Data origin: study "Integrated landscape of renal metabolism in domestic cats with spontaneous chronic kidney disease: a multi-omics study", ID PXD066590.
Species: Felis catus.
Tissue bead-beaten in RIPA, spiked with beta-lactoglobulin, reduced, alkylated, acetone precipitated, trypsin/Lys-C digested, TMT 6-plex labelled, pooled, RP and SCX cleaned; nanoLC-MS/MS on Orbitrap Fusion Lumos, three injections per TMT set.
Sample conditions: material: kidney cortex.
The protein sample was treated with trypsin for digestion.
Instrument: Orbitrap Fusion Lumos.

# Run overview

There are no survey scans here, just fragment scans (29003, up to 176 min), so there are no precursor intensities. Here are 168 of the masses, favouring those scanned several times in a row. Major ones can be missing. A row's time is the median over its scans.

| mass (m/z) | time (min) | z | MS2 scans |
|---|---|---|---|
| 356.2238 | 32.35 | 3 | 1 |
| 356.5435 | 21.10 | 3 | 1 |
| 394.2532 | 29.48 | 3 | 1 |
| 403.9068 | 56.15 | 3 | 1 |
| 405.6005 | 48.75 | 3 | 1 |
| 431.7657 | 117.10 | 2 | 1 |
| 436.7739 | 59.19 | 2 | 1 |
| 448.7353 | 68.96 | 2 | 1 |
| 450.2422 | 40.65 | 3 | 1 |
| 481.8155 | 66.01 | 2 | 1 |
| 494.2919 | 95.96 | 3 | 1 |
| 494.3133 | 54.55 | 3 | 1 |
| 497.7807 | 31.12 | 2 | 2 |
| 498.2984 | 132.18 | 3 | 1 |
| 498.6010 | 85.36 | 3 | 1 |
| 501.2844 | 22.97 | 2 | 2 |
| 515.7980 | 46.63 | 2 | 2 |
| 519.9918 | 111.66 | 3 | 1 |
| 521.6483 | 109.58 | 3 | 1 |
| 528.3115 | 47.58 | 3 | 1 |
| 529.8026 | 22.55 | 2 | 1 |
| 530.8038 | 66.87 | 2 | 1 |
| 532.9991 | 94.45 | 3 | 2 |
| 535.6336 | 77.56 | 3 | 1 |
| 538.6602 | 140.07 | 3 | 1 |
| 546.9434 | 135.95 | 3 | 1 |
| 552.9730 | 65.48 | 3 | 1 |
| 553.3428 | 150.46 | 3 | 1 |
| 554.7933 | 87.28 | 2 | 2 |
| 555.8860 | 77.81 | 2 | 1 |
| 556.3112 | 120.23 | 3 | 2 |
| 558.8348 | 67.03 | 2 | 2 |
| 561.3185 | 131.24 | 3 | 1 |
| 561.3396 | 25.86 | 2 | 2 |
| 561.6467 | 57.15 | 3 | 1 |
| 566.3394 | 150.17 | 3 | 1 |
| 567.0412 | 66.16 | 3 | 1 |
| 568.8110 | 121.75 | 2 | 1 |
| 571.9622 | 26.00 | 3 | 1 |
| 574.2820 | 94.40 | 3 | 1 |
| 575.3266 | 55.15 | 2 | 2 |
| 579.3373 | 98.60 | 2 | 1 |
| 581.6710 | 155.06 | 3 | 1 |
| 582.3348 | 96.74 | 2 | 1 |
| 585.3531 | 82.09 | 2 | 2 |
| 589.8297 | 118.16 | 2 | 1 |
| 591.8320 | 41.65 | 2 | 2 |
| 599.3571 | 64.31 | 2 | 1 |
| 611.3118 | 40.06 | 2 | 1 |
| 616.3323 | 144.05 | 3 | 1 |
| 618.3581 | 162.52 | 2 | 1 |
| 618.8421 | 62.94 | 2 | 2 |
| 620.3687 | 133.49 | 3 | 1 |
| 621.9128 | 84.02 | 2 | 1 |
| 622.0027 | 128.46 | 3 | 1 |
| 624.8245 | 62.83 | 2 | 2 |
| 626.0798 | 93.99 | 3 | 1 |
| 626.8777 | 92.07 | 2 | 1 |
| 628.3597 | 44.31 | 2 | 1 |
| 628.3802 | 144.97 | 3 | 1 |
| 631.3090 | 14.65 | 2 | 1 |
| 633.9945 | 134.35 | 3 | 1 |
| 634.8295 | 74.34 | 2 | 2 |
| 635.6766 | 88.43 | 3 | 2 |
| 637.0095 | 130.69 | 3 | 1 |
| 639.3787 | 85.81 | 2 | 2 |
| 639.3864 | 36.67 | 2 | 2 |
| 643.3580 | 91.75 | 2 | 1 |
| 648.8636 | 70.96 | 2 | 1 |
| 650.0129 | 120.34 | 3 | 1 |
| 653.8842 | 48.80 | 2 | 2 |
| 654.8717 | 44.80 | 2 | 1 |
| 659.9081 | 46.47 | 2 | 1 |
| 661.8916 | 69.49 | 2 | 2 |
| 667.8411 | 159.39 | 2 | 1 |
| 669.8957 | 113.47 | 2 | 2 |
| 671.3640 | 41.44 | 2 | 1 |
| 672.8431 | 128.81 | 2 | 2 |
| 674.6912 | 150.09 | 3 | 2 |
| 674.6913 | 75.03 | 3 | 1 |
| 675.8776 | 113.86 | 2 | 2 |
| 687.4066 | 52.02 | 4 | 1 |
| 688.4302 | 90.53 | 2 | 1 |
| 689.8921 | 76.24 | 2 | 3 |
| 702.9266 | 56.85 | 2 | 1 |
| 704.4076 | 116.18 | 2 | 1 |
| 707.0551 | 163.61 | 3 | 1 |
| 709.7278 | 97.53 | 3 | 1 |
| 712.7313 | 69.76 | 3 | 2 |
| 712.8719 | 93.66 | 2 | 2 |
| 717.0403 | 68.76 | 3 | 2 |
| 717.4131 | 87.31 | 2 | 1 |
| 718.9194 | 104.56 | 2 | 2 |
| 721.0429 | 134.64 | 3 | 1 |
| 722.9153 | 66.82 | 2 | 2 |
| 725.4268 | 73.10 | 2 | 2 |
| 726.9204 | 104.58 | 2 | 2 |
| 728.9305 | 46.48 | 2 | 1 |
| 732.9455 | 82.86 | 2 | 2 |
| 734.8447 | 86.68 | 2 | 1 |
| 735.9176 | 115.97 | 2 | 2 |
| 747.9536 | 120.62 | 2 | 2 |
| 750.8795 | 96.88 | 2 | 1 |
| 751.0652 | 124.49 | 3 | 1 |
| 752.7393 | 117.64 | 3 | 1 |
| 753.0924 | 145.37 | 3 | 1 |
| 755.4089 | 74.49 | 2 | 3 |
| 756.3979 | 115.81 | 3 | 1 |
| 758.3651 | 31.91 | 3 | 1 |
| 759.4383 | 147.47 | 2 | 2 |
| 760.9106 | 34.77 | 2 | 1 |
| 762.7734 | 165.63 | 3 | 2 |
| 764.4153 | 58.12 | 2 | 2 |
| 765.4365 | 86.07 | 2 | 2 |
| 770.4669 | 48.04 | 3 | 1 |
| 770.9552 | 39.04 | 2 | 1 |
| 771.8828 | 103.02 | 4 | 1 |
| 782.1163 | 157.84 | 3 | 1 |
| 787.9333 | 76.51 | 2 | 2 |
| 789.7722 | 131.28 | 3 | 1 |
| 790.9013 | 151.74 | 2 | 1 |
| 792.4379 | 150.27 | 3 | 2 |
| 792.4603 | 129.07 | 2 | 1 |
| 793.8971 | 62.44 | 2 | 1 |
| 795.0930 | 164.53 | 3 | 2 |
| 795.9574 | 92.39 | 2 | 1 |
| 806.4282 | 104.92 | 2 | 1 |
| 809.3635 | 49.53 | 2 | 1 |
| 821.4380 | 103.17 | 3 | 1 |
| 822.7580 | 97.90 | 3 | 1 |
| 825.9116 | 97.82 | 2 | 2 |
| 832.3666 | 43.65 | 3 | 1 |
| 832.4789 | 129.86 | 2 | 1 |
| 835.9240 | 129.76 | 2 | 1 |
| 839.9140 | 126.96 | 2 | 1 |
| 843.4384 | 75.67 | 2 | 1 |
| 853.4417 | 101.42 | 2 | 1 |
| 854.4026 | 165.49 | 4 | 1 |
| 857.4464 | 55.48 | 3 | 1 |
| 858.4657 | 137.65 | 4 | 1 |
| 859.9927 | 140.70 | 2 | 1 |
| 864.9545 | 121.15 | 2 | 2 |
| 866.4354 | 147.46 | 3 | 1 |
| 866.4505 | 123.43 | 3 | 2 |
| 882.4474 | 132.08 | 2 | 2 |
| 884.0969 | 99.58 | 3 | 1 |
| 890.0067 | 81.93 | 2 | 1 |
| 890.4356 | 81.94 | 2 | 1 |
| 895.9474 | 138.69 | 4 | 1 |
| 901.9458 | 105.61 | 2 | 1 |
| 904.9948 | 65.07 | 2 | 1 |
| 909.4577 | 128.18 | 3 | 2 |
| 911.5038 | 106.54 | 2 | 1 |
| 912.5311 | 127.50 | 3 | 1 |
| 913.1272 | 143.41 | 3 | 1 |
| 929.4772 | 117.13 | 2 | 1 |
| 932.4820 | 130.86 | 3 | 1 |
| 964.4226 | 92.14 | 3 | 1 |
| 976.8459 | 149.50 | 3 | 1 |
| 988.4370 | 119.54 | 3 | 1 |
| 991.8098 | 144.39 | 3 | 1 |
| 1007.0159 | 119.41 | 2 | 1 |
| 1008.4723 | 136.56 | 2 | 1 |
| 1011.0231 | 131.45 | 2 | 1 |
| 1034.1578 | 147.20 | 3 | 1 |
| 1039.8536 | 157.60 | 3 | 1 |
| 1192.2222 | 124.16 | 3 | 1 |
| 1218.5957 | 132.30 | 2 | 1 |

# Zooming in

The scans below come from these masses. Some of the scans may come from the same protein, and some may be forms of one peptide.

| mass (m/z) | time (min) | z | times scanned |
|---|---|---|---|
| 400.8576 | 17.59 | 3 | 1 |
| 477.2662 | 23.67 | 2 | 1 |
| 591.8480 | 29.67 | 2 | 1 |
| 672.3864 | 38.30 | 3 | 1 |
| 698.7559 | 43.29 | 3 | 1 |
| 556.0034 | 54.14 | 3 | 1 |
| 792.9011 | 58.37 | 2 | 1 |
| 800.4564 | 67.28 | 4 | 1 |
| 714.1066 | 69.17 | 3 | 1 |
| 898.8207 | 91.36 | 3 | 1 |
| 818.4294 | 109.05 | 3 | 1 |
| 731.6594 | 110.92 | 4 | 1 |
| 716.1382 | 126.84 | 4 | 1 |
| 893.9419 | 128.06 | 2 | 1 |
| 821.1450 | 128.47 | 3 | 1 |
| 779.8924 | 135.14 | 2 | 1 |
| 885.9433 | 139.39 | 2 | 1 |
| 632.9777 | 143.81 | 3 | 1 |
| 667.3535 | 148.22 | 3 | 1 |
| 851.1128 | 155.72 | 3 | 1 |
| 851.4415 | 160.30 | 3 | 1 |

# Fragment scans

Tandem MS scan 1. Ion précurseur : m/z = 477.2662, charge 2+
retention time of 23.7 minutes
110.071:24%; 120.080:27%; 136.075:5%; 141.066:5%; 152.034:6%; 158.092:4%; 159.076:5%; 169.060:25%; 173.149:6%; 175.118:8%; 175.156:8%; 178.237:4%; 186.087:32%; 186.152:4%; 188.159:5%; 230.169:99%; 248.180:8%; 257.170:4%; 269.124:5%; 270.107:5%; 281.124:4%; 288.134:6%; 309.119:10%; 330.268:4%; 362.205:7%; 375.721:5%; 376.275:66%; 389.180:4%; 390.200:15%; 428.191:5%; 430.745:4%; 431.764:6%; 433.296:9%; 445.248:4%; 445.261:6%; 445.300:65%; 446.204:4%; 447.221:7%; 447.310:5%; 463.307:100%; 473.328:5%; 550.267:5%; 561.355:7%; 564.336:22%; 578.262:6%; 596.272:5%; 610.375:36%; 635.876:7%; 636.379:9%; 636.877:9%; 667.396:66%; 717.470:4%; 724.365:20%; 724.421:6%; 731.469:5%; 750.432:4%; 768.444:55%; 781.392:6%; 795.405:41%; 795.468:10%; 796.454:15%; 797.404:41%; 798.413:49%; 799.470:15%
Fragment ions:
- 120.080: immonium F
- 141.066: int. TG-18
- 158.092: a2
- 159.076: int. TG
- 169.060: b2-17
- 186.087: b2
- 230.169: tag ion
- 269.124: b3-18
- 270.107: b3-17
- 375.721: y5-18^2+
- 376.275: y1
- 445.300: y2-18
- 463.307: y2
- 610.375: y3
- 667.396: y4
- 750.432: y5-18
- 768.444: y5
Peptide matches:
1. GQTGFSK[+229.1629]	high

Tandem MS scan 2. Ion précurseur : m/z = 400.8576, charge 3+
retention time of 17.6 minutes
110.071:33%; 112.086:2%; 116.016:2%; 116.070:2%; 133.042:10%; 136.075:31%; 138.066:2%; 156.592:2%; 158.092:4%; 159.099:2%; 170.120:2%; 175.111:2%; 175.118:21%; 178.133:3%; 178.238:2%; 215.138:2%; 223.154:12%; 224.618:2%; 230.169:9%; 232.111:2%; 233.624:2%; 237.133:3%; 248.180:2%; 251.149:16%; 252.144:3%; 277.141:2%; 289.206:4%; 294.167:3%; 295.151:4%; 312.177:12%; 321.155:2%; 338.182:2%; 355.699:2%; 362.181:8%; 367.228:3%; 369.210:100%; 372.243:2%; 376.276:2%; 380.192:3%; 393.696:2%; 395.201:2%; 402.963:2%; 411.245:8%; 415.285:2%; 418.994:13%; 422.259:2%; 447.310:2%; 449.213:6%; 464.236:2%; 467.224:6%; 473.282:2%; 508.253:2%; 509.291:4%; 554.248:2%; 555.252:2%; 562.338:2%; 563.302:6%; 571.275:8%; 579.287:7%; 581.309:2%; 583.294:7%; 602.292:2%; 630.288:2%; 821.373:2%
Fragment ions:
- 110.071: immonium H
- 112.086: immonium R-17
- 133.042: immonium C(cam)
- 136.075: immonium Y
- 156.592: y2^2+
- 158.092: y1-17
- 175.118: y1
- 223.154: a2
- 237.133: int. VH
- 251.149: b2
- 294.167: y2-18
- 295.151: y2-17
- 312.177: y2
- 362.181: b3-18
- 380.192: b3
- 411.245: y3
- 449.213: b4-18
- 467.224: b4
- 554.248: y4-17
- 571.275: y4
- 602.292: a5
- 630.288: b5
- 821.373: y6
Peptide matches:
1. HLESYC[+57.0215]VHR	high

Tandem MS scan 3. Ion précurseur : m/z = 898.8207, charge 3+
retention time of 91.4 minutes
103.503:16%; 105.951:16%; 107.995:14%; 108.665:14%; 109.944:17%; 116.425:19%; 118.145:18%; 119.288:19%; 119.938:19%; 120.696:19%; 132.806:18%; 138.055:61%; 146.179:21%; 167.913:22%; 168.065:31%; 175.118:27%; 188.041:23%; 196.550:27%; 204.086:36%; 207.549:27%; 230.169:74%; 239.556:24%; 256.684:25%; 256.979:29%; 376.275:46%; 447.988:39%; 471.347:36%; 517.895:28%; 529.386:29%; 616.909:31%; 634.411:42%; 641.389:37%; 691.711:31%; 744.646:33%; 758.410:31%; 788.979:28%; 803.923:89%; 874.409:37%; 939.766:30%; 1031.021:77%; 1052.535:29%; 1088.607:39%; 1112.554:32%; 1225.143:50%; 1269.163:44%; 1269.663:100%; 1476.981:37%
Fragment ions:
- 175.118: y1
- 230.169: tag ion
- 471.347: b2
- 634.411: b3
- 803.923: y11^2+
- 1031.021: y15^2+
- 1088.607: b7
- 1112.554: y16^2+
- 1225.143: b16^2+
Peptide matches:
1. LK[+229.1629]YPLEDFVK[+229.1629]ENQQEEAR	fairly high

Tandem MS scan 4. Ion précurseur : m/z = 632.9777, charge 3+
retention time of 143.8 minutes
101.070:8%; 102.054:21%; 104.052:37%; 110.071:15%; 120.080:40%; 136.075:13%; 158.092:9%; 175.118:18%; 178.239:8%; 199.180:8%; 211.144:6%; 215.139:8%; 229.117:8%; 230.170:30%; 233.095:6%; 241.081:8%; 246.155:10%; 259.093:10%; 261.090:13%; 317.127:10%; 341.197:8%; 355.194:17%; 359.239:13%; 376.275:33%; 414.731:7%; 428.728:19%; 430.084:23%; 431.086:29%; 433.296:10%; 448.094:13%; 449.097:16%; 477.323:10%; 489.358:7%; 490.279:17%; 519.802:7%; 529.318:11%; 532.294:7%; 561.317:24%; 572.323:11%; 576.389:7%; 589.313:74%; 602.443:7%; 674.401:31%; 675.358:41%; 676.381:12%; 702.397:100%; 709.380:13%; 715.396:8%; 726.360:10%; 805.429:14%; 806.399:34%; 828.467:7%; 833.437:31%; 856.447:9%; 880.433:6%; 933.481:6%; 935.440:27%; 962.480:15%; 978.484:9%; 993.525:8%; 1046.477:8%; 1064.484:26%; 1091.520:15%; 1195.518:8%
Fragment ions:
- 102.054: immonium E
- 104.052: immonium M
- 158.092: y1-17
- 175.118: y1
- 230.170: tag ion
- 233.095: int. ME-28
- 241.081: int. EE-18
- 246.155: y2
- 259.093: int. EE
- 261.090: int. ME
- 317.127: int. MNA
- 359.239: y3
- 490.279: y4
- 532.294: b4
- 561.317: y5
- 589.313: b5
- 674.401: a6
- 675.358: y6
- 702.397: b6
- 806.399: y7
- 833.437: b7
- 935.440: y8
- 962.480: b8
- 1046.477: y9-18
- 1064.484: y9
- 1091.520: b9
- 1195.518: y10
Peptide matches:
1. [+229.1629]-STGGGLMEEMNAMLAR	high

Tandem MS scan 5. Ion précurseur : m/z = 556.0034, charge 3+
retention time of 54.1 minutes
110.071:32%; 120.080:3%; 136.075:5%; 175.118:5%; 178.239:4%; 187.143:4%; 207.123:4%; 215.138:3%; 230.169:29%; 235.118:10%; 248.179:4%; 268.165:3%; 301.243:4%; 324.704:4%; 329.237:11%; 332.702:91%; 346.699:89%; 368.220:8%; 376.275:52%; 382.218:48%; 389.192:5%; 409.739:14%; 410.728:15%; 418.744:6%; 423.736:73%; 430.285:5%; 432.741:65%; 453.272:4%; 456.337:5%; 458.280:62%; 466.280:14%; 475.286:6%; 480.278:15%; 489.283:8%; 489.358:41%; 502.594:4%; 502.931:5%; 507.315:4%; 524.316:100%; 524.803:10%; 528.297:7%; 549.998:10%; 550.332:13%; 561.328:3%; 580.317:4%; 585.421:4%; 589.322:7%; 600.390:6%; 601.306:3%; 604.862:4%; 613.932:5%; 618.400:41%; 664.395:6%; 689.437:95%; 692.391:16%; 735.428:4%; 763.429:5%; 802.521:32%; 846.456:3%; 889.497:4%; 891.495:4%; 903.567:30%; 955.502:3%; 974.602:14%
Fragment ions:
- 110.071: immonium H
- 187.143: int. TI-28
- 207.123: int. PH-28
- 215.138: int. TI
- 230.169: tag ion
- 235.118: int. PH
- 301.243: a1
- 329.237: b1
- 346.699: b4^2+
- 376.275: y1
- 382.218: b5^2+
- 423.736: b6-18^2+
- 430.285: a2
- 432.741: b6^2+
- 458.280: b2
- 480.278: b7-18^2+
- 489.283: b7^2+
- 489.358: y2
- 524.803: b8^2+
- 549.998: precursor-18^3+
- 550.332: precursor-18^3+ isotope
- 580.317: b9-18^2+
- 589.322: b9^2+
- 600.390: y3-18
- 604.862: y9^2+
- 618.400: y3
- 664.395: a4
- 689.437: y4
- 692.391: b4
- 735.428: a5
- 763.429: b5
- 802.521: y5
- 903.567: y6
- 974.602: y7
Peptide matches:
1. [+229.1629]-VEPHATIAEIK[+229.1629]	high

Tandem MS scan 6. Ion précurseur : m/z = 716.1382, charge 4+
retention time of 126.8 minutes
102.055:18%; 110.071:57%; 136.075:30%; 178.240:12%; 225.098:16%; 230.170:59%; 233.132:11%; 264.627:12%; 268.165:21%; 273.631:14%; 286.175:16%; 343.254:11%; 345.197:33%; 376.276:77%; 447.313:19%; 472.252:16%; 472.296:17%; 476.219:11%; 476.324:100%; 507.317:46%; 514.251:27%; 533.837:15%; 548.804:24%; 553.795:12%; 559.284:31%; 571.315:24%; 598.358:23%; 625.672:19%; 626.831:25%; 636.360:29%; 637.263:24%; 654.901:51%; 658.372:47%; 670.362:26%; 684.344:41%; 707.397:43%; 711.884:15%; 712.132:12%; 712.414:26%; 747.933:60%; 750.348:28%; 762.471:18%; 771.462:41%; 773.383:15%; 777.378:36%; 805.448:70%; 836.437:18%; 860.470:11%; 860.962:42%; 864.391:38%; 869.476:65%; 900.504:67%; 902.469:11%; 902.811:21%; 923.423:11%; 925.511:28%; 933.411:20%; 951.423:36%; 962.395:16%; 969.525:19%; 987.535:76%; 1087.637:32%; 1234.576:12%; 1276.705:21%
Fragment ions:
- 102.055: immonium E
- 110.071: immonium H
- 225.098: int. SH
- 230.170: tag ion
- 343.254: b1
- 376.276: y1
- 447.313: y2
- 472.296: b2
- 476.324: y4^2+
- 533.837: y5^2+
- 553.795: b7-18^2+
- 598.358: y6^2+
- 625.672: y12^3+
- 626.831: b8^2+
- 654.901: y7^2+
- 658.372: b3
- 684.344: b9^2+
- 711.884: precursor-17^4+
- 712.132: precursor-17^4+ isotope
- 712.414: y8^2+
- 747.933: y9^2+
- 771.462: b4
- 777.378: b11^2+
- 805.448: y10^2+
- 860.470: y11-18^2+
- 860.962: y11-17^2+
- 869.476: y11^2+
- 900.504: b5
- 969.525: b6-18
- 987.535: b6
Peptide matches:
1. [+229.1629]-IEWLESHQDADIEDFK[+229.1629]AK[+229.1629]	high

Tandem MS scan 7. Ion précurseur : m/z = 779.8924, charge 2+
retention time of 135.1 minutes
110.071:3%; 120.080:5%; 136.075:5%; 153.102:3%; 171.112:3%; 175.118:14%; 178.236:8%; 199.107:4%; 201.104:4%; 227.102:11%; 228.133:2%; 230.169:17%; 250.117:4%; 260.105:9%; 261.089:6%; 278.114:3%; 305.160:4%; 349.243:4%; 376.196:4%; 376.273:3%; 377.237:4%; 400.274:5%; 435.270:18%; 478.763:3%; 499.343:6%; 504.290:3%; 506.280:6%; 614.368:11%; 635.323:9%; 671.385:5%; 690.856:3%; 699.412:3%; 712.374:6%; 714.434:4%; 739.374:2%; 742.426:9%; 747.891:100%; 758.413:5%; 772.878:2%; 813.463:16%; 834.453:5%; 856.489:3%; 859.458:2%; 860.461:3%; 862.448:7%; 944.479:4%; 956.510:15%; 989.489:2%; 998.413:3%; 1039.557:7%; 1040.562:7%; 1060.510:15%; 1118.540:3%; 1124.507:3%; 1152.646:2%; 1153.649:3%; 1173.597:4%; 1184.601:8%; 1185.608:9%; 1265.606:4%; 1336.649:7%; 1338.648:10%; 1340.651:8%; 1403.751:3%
Fragment ions:
- 120.080: immonium F
- 175.118: y1
- 230.169: tag ion
- 305.160: y2-17
- 349.243: a1
- 377.237: b1
- 435.270: y3
- 506.280: b2
- 635.323: b3
- 747.891: precursor-64^2+
- 834.453: a5
- 860.461: y7-64
- 862.448: b5
- 1060.510: b7-64
- 1118.540: y9-64
- 1124.507: b7
- 1173.597: b8-64
Peptide matches:
1. [+229.1629]-FEELNM[+15.9949]DLFR	high

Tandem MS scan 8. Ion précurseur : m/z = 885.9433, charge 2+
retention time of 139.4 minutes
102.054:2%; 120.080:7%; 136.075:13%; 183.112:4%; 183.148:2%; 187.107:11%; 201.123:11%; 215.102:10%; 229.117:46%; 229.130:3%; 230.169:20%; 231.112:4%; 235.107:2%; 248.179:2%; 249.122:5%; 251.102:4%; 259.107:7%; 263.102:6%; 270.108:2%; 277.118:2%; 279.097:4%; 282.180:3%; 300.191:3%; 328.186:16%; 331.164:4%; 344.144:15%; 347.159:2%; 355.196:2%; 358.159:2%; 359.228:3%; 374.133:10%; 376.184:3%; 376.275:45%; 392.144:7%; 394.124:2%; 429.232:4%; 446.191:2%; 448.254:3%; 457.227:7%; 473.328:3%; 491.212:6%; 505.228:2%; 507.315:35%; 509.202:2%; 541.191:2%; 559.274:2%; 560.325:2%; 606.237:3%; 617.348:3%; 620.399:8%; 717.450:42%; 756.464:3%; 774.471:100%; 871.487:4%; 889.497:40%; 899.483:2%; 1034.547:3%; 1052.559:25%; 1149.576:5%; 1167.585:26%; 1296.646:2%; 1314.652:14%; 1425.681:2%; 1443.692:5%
Fragment ions:
- 102.054: immonium E
- 120.080: immonium F
- 136.075: immonium Y
- 187.107: int. DV-28
- 201.123: a2
- 215.102: int. DV
- 229.117: b2
- 230.169: tag ion
- 235.107: int. FD-28
- 249.122: int. EF-28
- 251.102: int. DY-28
- 259.107: int. EF-18
- 263.102: int. FD
- 270.108: int. DGP
- 277.118: int. EF
- 279.097: int. DY
- 300.191: a3
- 328.186: b3
- 344.144: int. DVE
- 374.133: int. EFD-18
- 376.184: int. VEF
- 376.275: y1
- 392.144: int. EFD
- 394.124: int. DYD
- 429.232: a4
- 457.227: b4
- 491.212: int. DVEF
- 507.315: y2
- 541.191: int. FDYD
- 620.399: y3
- 717.450: y4
- 774.471: y5
- 871.487: y6-18
- 889.497: y6
- 1034.547: y7-18
- 1052.559: y7
- 1149.576: y8-18
- 1167.585: y8
- 1296.646: y9-18
- 1314.652: y9
- 1425.681: y10-18
- 1443.692: y10
Peptide matches:
1. IDVEFDYDGPLMK[+229.1629]	high

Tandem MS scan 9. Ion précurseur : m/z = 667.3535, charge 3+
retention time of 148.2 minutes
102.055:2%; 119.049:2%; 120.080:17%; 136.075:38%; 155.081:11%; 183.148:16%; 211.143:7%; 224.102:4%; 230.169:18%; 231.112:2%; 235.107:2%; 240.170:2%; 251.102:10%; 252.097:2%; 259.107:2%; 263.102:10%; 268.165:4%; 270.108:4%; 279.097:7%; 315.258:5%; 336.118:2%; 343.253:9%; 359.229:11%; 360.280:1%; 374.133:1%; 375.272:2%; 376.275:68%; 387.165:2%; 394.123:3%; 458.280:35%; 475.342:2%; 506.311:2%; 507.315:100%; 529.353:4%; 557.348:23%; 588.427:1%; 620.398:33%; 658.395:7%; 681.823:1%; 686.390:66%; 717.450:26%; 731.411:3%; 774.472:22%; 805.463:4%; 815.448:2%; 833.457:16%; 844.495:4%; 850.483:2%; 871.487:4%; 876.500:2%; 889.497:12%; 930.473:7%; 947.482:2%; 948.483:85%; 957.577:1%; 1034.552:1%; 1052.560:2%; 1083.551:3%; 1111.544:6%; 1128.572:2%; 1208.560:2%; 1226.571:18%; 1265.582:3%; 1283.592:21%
Compared with scan 8, this peptide measures about 229.17 Da heavier. Shared peaks include scan 8's y1, y2, y3, y4, y5, y6 and y7. Shifted by that mass: that scan's b2 to 458.280, b3 to 557.348, b4 to 686.390.
Fragment ions:
- 102.055: immonium E
- 120.080: immonium F
- 136.075: immonium Y
- 155.081: int. GP
- 183.148: int. PL-28
- 211.143: int. PL
- 230.169: tag ion
- 235.107: int. FD-28
- 251.102: int. DY-28
- 263.102: int. FD
- 268.165: int. GPL
- 270.108: int. DGP
- 279.097: int. DY
- 315.258: a1
- 336.118: int. YDG
- 343.253: b1
- 359.229: y4^2+
- 376.275: y1
- 394.123: int. DYD
- 458.280: b2
- 507.315: y2
- 529.353: a3
- 557.348: b3
- 620.398: y3
- 658.395: a4
- 686.390: b4
- 717.450: y4
- 774.472: y5
- 805.463: a5
- 815.448: b5-18
- 833.457: b5
- 871.487: y6-18
- 889.497: y6
- 930.473: b6-18
- 948.483: b6
- 1034.552: y7-18
- 1052.560: y7
- 1083.551: a7
- 1111.544: b7
- 1208.560: b8-18
- 1226.571: b8
- 1265.582: b9-18
- 1283.592: b9
Peptide matches:
1. [+229.1629]-IDVEFDYDGPLMK[+229.1629]	high

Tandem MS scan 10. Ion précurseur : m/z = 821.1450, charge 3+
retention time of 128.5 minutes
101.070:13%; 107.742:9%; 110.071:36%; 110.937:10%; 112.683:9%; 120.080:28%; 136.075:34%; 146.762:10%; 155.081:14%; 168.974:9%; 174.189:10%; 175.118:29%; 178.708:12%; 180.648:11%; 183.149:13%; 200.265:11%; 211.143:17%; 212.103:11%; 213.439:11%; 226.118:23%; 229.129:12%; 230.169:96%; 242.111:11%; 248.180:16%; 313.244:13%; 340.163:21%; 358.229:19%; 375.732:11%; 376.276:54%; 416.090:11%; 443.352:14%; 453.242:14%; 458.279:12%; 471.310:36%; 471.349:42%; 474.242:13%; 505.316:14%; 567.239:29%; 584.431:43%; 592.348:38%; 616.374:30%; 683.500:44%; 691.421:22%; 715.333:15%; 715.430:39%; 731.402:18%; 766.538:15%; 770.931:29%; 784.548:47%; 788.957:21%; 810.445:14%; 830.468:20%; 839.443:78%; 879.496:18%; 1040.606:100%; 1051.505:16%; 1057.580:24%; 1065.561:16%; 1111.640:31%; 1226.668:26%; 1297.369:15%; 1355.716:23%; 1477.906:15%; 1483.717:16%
Fragment ions:
- 101.070: immonium Q
- 175.118: y1
- 230.169: tag ion
- 443.352: a2
- 471.349: b2
- 567.239: int. PPQED
- 584.431: b3
- 616.374: y5
- 683.500: b4
- 731.402: y6
- 766.538: b5-18
- 784.548: b5
- 830.468: y7
- 839.443: y15^2+
- 1040.606: y9
- 1111.640: y10
- 1226.668: y11
- 1355.716: y12
Peptide matches:
1. K[+229.1629]ILVTPPQEDAPLVDITNIR	high

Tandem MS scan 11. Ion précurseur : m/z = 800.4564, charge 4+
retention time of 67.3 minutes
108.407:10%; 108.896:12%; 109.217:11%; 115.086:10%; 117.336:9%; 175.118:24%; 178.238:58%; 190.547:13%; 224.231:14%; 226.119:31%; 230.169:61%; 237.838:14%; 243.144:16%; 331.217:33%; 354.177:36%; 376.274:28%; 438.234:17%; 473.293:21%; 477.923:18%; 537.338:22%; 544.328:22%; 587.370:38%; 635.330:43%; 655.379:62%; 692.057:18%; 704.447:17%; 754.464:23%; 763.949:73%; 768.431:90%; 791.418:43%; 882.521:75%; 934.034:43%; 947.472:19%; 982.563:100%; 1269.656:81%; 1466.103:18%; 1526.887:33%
Fragment ions:
- 226.119: int. QP
- 230.169: tag ion
- 354.177: int. QPQ
- 376.274: y1
- 438.234: int. PPATA
- 473.293: b2
- 537.338: y6^2+
- 544.328: b3
- 587.370: y4
- 655.379: y16^3+
- 754.464: b5
- 763.949: y11^2+
- 882.521: b6
- 934.034: y15^2+
- 982.563: y16^2+
- 1526.887: y11
Peptide matches:
1. DK[+229.1629]APLQPQQPPATAPGIADEK[+229.1629]PGGK[+229.1629]	fairly high

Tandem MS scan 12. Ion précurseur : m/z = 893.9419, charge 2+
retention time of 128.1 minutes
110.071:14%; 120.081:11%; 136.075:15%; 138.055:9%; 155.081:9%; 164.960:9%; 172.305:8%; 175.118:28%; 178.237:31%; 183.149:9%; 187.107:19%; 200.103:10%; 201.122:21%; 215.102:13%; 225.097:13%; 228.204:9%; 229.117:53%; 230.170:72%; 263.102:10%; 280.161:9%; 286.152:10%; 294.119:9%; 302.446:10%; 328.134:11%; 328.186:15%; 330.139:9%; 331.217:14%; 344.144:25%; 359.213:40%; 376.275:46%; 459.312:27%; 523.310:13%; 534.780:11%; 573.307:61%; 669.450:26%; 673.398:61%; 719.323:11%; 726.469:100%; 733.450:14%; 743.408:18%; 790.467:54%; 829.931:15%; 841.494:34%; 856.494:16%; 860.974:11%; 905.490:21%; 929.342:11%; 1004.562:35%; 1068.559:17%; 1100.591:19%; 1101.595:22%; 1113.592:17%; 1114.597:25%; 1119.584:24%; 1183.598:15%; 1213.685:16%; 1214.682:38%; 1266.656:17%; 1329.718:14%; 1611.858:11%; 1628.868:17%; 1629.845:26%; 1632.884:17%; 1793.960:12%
Relative to scan 8, the neutral mass is about 16.00 Da heavier. Shared peaks include that scan's b2, b3 and y1. Shifted by that mass: scan 8's y2 to 523.310, y4 to 733.450, y5 to 790.467, y6 to 905.490, y7 to 1068.559.
Fragment ions:
- 120.081: immonium F
- 136.075: immonium Y
- 201.122: a2
- 229.117: b2
- 230.170: tag ion
- 328.186: b3
- 344.144: int. DVE
- 376.275: y1
- 459.312: y2-64
- 523.310: y2
- 534.780: y7^2+
- 669.450: y4-64
- 719.323: b6
- 726.469: y5-64
- 733.450: y4
- 790.467: y5
- 841.494: y6-64
- 905.490: y6
- 1004.562: y7-64
- 1068.559: y7
- 1119.584: y8-64
- 1266.656: y9-64
Peptide matches:
1. IDVEFDYDGPLM[+15.9949]K[+229.1629]	high

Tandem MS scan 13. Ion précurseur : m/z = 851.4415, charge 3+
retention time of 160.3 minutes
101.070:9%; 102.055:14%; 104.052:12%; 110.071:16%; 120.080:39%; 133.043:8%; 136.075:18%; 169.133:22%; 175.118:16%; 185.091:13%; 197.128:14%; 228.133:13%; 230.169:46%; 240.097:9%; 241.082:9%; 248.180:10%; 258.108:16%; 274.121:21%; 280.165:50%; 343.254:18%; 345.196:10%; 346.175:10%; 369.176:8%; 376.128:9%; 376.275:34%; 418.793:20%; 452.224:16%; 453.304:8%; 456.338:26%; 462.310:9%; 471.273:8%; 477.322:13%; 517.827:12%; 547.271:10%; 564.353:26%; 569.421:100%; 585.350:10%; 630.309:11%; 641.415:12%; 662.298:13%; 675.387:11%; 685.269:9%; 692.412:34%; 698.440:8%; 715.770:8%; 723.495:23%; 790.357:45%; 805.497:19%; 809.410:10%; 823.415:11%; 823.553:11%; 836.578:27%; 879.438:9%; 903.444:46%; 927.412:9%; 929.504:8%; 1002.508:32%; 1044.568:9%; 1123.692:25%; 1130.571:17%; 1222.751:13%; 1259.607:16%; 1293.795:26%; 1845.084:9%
Fragment ions:
- 101.070: immonium Q
- 102.055: immonium E
- 104.052: immonium M
- 133.043: immonium C(cam)
- 230.169: tag ion
- 345.196: b1
- 376.128: int. C[+57.0215]SQ
- 376.275: y1
- 477.322: y2
- 547.271: b3
- 564.353: y3
- 662.298: b4
- 675.387: y4-17
- 692.412: y4
- 790.357: b5
- 805.497: y5
- 903.444: b6
- 1002.508: b7
- 1130.571: b8
- 1259.607: b9
Peptide matches:
1. [+229.1629]-N[+0.9840]MADQIVQEIC[+57.0215]SQIQSTK[+229.1629]	high

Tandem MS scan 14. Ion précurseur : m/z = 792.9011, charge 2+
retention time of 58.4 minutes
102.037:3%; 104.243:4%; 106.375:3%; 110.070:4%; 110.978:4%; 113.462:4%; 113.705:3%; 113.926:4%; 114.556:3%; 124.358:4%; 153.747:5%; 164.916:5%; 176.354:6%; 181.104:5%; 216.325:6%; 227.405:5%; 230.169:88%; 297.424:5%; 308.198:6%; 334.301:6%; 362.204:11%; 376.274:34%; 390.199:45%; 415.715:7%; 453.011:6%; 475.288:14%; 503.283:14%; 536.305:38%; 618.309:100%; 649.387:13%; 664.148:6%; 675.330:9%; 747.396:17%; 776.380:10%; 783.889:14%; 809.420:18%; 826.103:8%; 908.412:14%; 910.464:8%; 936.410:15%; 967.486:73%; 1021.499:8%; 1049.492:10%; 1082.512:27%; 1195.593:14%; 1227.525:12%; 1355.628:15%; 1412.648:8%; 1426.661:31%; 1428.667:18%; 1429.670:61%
Fragment ions:
- 230.169: tag ion
- 362.204: a1
- 376.274: y1
- 390.199: b1
- 475.288: a2
- 503.283: b2
- 536.305: y2
- 618.309: b3
- 649.387: y3
- 675.330: b4
- 776.380: b5
- 783.889: precursor-18^2+
- 809.420: y4
- 908.412: a6
- 910.464: y5
- 936.410: b6
- 967.486: y6
- 1021.499: a7
- 1049.492: b7
- 1082.512: y7
- 1195.593: y8
Peptide matches:
1. [+229.1629]-C[+57.0215]IDGTC[+57.0215]IC[+57.0215]K[+229.1629]	high

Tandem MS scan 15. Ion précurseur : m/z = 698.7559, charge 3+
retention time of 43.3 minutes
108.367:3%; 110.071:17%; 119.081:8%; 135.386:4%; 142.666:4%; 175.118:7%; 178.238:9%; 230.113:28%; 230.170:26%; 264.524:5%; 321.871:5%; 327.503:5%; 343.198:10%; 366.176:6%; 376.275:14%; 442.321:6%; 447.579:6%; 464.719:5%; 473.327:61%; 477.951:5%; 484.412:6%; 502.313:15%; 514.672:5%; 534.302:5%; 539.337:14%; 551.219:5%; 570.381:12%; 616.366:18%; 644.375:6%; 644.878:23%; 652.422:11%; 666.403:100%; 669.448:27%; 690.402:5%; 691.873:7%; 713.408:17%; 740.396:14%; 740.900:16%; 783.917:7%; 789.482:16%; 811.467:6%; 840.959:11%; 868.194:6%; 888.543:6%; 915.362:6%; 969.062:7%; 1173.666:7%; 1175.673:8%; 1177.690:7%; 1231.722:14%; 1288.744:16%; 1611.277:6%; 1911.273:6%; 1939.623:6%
Fragment ions:
- 110.071: immonium H
- 230.170: tag ion
- 376.275: y1
- 473.327: y2
- 502.313: b5^2+
- 616.366: b7^2+
- 644.878: b8^2+
- 652.422: y4-17
- 669.448: y4
- 713.408: b9^2+
- 789.482: y5-17
- 811.467: b11^2+
- 1231.722: b7
- 1288.744: b8
Peptide matches:
1. [+229.1629]-K[+229.1629]ITSDLDGHPVPK[+229.1629]	high

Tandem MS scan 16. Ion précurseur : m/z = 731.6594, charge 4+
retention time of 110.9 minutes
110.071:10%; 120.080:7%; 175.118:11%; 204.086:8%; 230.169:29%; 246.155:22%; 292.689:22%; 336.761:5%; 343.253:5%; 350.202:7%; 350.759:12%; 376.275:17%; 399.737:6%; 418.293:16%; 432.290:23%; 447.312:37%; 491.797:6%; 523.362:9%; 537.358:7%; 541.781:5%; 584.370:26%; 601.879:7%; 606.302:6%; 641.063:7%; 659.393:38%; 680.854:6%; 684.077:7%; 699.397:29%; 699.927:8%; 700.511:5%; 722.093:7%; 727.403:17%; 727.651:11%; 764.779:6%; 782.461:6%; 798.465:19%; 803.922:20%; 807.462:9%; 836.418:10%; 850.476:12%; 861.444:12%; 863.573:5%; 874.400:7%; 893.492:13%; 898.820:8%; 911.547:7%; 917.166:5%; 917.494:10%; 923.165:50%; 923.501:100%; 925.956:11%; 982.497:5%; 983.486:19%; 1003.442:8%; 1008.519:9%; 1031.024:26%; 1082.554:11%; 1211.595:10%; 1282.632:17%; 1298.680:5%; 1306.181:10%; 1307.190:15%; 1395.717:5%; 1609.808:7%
Against scan 3, the neutral mass is about 229.17 Da heavier. The peaks in common include that scan's y1, y11^2+ and y15^2+. Moved by the same mass: that scan's b2 to 700.511, b3 to 863.573.
Fragment ions:
- 120.080: immonium F
- 175.118: y1
- 230.169: tag ion
- 246.155: y2
- 343.253: b1
- 350.759: b2^2+
- 432.290: b3^2+
- 537.358: b5^2+
- 601.879: b6^2+
- 641.063: b10^3+
- 659.393: b7^2+
- 680.854: y9^2+
- 684.077: b11^3+
- 700.511: b2
- 722.093: b12^3+
- 727.403: precursor-17^4+
- 727.651: precursor-17^4+ isotope
- 764.779: b13^3+
- 782.461: b9^2+
- 803.922: y11^2+
- 807.462: b14^3+
- 850.476: b15^3+
- 863.573: b3
- 874.400: y7
- 893.492: b16^3+
- 917.166: b17^3+
- 917.494: b17^3+ isotope
- 925.956: y13^2+
- 982.497: y14^2+
- 1003.442: y8
- 1031.024: y15^2+
Peptide matches:
1. [+229.1629]-LK[+229.1629]YPLEDFVK[+229.1629]ENQQEEAR	high

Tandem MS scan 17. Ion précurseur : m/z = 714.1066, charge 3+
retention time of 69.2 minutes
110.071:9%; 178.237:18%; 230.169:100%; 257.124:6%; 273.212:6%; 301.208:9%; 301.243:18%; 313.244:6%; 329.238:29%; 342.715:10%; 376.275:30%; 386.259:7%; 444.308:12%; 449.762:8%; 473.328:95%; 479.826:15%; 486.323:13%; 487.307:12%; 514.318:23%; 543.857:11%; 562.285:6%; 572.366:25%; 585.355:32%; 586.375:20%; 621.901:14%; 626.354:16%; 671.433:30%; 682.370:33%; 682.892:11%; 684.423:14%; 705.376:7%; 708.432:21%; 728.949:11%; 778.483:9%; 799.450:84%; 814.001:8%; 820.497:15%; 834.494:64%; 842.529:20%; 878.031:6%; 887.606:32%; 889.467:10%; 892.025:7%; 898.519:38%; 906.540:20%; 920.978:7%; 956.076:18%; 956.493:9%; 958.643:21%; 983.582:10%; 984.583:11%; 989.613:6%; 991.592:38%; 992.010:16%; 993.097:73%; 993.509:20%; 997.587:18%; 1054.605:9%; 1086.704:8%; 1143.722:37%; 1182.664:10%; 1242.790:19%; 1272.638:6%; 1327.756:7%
Fragment ions:
- 230.169: tag ion
- 257.124: int. GQA
- 301.243: a1
- 329.238: b1
- 376.275: y1
- 386.259: b2
- 444.308: y4^2+
- 473.328: y2
- 479.826: y5^2+
- 486.323: a3
- 514.318: b3
- 543.857: y6^2+
- 572.366: y7^2+
- 585.355: b4
- 621.901: y8^2+
- 671.433: y9^2+
- 684.423: b5
- 708.432: precursor-17^3+
- 728.949: y10^2+
- 778.483: y11^2+
- 799.450: b6
- 814.001: y12^2+
- 834.494: b13^2+
- 878.031: y13^2+
- 887.606: y4
- 898.519: b7
- 906.540: y14^2+
- 958.643: y5
- 997.587: b8
- 1054.605: b9
- 1086.704: y6
- 1143.722: y7
- 1182.664: b10
- 1242.790: y8
Peptide matches:
1. [+229.1629]-VGQAVDVVGQAGK[+229.1629]PK[+229.1629]	high

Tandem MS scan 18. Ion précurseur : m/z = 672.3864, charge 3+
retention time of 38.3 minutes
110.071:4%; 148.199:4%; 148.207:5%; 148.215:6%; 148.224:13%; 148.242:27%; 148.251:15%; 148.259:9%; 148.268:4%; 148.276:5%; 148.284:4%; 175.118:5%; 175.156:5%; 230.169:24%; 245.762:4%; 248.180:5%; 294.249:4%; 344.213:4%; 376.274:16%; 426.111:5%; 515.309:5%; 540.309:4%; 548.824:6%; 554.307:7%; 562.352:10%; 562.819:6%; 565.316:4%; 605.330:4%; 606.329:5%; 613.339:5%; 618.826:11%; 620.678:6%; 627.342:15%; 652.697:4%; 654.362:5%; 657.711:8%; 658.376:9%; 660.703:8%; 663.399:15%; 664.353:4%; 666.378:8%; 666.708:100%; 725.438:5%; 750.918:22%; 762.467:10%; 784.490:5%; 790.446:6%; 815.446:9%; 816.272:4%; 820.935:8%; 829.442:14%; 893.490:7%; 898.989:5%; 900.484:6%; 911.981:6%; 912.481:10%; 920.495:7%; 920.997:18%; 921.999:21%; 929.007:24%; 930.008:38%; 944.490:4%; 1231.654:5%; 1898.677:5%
Fragment ions:
- 230.169: tag ion
- 376.274: y1
- 515.309: b2
- 554.307: b7-17^2+
- 562.352: y2
- 562.819: b7^2+
- 618.826: b8-17^2+
- 627.342: b8^2+
- 663.399: y3
- 666.378: precursor-18^3+
- 666.708: precursor-17^3+
- 750.918: y10^2+
- 762.467: y4
- 784.490: b4
- 815.446: y11^2+
- 1231.654: y8
Peptide matches:
1. [+229.1629]-RELRPNEEVTWK[+229.1629]	high

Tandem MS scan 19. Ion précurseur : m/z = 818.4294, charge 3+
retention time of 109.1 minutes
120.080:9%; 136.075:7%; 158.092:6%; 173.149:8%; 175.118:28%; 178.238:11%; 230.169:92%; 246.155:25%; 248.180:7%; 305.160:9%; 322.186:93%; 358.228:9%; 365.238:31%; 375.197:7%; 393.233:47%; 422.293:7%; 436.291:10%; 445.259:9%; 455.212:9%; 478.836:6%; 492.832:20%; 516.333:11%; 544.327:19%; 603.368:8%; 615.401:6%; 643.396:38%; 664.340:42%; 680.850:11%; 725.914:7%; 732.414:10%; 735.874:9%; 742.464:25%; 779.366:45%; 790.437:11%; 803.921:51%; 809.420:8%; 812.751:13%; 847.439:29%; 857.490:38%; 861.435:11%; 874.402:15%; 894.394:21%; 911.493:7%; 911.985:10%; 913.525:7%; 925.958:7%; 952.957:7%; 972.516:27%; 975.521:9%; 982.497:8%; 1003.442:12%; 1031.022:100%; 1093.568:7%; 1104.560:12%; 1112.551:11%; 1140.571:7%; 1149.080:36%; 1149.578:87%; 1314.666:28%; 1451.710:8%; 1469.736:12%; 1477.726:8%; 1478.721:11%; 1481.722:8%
Compared with scan 3, the neutral mass is about 241.17 Da lighter. The peaks in common include scan 3's y1, y11^2+ and y15^2+. Shifted by that mass, divided by the ion's charge: scan 3's b3 to 393.233 (b1 here), b7 to 847.439 (b5 here), b16^2+ to 1104.560 (b14^2+ here).
Fragment ions:
- 120.080: immonium F
- 136.075: immonium Y
- 158.092: y1-17
- 175.118: y1
- 230.169: tag ion
- 246.155: y2
- 365.238: a1
- 375.197: y3
- 393.233: b1
- 455.212: int. PLED
- 603.368: b3
- 680.850: y9^2+
- 725.914: b8^2+
- 732.414: b4
- 790.437: b9^2+
- 803.921: y11^2+
- 812.751: precursor-17^3+
- 847.439: b5
- 861.435: y12^2+
- 874.402: y7
- 911.493: b11^2+
- 925.958: y13^2+
- 975.521: b12^2+
- 982.497: y14^2+
- 1003.442: y8
- 1031.022: y15^2+
- 1093.568: b7
- 1104.560: b14^2+
Peptide matches:
1. [+229.1629]-YPLEDFVK[+229.1629]ENQQEEAR	high

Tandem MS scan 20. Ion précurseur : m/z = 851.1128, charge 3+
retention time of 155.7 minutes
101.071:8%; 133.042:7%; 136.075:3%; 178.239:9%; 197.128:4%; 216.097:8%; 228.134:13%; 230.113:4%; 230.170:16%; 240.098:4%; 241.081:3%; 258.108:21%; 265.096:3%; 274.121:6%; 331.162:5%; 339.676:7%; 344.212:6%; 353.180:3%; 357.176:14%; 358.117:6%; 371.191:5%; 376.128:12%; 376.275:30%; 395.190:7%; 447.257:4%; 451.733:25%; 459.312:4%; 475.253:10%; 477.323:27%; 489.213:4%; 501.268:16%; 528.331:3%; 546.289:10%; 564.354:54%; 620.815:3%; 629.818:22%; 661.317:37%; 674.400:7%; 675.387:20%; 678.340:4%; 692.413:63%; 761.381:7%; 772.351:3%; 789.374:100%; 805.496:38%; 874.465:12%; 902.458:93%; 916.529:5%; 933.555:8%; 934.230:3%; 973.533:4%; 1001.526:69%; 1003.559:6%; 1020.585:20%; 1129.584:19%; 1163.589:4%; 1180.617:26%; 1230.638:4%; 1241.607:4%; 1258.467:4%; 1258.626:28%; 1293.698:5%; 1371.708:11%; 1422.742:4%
Compared with scan 13, the neutral mass is about 0.99 Da lighter. The peaks in common include that scan's y1, y2, y3, y4 and y5. Shifted by that mass: that scan's b1 to 344.212, b3 to 546.289, b4 to 661.317, b5 to 789.374, b6 to 902.458.
Fragment ions:
- 101.071: immonium Q
- 133.042: immonium C(cam)
- 216.097: int. SQ
- 228.134: int. VQ
- 230.113: int. QE-28
- 230.170: tag ion
- 240.098: int. QE-18
- 258.108: int. QE
- 274.121: int. IC[+57.0215]
- 344.212: b1
- 353.180: int. QEI-18
- 357.176: int. DQI
- 358.117: int. C[+57.0215]SQ-18
- 371.191: int. QEI
- 376.128: int. C[+57.0215]SQ
- 376.275: y1
- 447.257: a2
- 459.312: y2-18
- 475.253: b2
- 477.323: y2
- 489.213: int. IC[+57.0215]SQ
- 546.289: b3
- 564.354: y3
- 661.317: b4
- 674.400: y4-18
- 675.387: y4-17
- 692.413: y4
- 761.381: a5
- 772.351: b5-17
- 789.374: b5
- 805.496: y5
- 874.465: a6
- 902.458: b6
- 916.529: y6-17
- 933.555: y6
- 973.533: a7
- 1001.526: b7
- 1003.559: y7-17
- 1020.585: y7
- 1129.584: b8
- 1163.589: y8-17
- 1180.617: y8
- 1230.638: a9
- 1241.607: b9-17
- 1258.626: b9
- 1293.698: y9
- 1371.708: b10
- 1422.742: y10
Peptide matches:
1. [+229.1629]-NMADQIVQEIC[+57.0215]SQIQSTK[+229.1629]	high

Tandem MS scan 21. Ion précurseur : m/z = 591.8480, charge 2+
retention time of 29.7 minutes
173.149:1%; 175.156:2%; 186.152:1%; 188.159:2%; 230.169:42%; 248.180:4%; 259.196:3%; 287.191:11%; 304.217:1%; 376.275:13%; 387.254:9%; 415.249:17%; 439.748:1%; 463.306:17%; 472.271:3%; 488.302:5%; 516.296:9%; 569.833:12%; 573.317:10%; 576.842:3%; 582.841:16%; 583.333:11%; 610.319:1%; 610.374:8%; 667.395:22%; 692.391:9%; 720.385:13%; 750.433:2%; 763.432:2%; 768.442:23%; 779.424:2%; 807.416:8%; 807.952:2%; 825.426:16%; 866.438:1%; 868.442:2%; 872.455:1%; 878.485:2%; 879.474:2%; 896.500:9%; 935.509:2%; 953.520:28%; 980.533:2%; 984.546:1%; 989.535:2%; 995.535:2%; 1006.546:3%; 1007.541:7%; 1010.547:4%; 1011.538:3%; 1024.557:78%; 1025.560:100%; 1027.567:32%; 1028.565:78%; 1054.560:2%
Compared with scan 1, this peptide measures about 229.16 Da heavier. The peaks in common include that scan's y1, y2, y3, y4 and y5. Shifted by that mass: scan 1's b2 to 415.249.
Fragment ions:
- 230.169: tag ion
- 259.196: a1
- 287.191: b1
- 376.275: y1
- 387.254: a2
- 415.249: b2
- 439.748: y6-18^2+
- 463.306: y2
- 488.302: a3
- 516.296: b3
- 573.317: b4
- 582.841: precursor-18^2+
- 583.333: precursor-17^2+
- 610.374: y3
- 667.395: y4
- 692.391: a5
- 720.385: b5
- 750.433: y5-18
- 768.442: y5
- 779.424: a6
- 807.416: b6
- 878.485: y6-18
- 879.474: y6-17
- 896.500: y6
Peptide matches:
1. [+229.1629]-GQTGFSK[+229.1629]	high

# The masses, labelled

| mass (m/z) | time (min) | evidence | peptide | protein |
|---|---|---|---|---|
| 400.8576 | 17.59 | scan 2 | HLESYC[+57.0215]VHR | NDUFB9 |
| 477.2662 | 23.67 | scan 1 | GQTGFSK[+229.1629] | ABAT |
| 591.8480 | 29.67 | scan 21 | [+229.1629]-GQTGFSK[+229.1629] | ABAT |
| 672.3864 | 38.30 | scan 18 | [+229.1629]-RELRPNEEVTWK[+229.1629] | NDUFB1 |
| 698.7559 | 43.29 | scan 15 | [+229.1629]-K[+229.1629]ITSDLDGHPVPK[+229.1629] | TKT |
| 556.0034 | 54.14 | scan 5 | [+229.1629]-VEPHATIAEIK[+229.1629] | TECR |
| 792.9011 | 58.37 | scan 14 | [+229.1629]-C[+57.0215]IDGTC[+57.0215]IC[+57.0215]K[+229.1629] | CFI |
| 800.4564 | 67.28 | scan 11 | DK[+229.1629]APLQPQQPPATAPGIADEK[+229.1629]PGGK[+229.1629] | PSMD2 |
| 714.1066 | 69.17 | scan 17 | [+229.1629]-VGQAVDVVGQAGK[+229.1629]PK[+229.1629] | PSMD2 |
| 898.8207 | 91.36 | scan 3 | LK[+229.1629]YPLEDFVK[+229.1629]ENQQEEAR | ABAT |
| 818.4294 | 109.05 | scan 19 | [+229.1629]-YPLEDFVK[+229.1629]ENQQEEAR | ABAT |
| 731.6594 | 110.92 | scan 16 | [+229.1629]-LK[+229.1629]YPLEDFVK[+229.1629]ENQQEEAR | ABAT |
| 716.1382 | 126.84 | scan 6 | [+229.1629]-IEWLESHQDADIEDFK[+229.1629]AK[+229.1629] | HSPA5 |
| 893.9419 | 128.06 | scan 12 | IDVEFDYDGPLM[+15.9949]K[+229.1629] | ABAT |
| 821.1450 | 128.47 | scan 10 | K[+229.1629]ILVTPPQEDAPLVDITNIR | TKT |
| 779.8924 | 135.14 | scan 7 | [+229.1629]-FEELNM[+15.9949]DLFR | HSPA5 |
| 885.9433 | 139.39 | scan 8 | IDVEFDYDGPLMK[+229.1629] | ABAT |
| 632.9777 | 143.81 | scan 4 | [+229.1629]-STGGGLMEEMNAMLAR | VASP |
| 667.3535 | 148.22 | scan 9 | [+229.1629]-IDVEFDYDGPLMK[+229.1629] | ABAT |
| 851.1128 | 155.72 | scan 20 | [+229.1629]-NMADQIVQEIC[+57.0215]SQIQSTK[+229.1629] | TKT |
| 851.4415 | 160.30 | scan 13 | [+229.1629]-N[+0.9840]MADQIVQEIC[+57.0215]SQIQSTK[+229.1629] | TKT |

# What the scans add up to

- Scans 1, 3, 8, 9, 12, 16, 19 and 21: 4 peptides of 4-aminobutyrate aminotransferase, mitochondrial (ABAT, A0ABI7WQ92). These scans cover residues 35-47, 185-191 and 251-268 of its 500 residues.
- Scans 6 and 7: 2 peptides of 78 kDa glucose-regulated protein (HSPA5, A0ABI7ZXH2). These scans cover residues 327-336 and 602-619 of its 654 residues.
- Scans 10, 13, 15 and 20: 3 peptides of Transketolase (TKT, A0ABI7YVR3). These scans cover residues 102-114 and 328-365 of its 686 residues.
- Scans 11 and 17: 2 peptides of 26S proteasome non-ATPase regulatory subunit 2 (PSMD2, A0ABI7YNY0). These scans cover residues 7-31 and 831-845 of its 893 residues.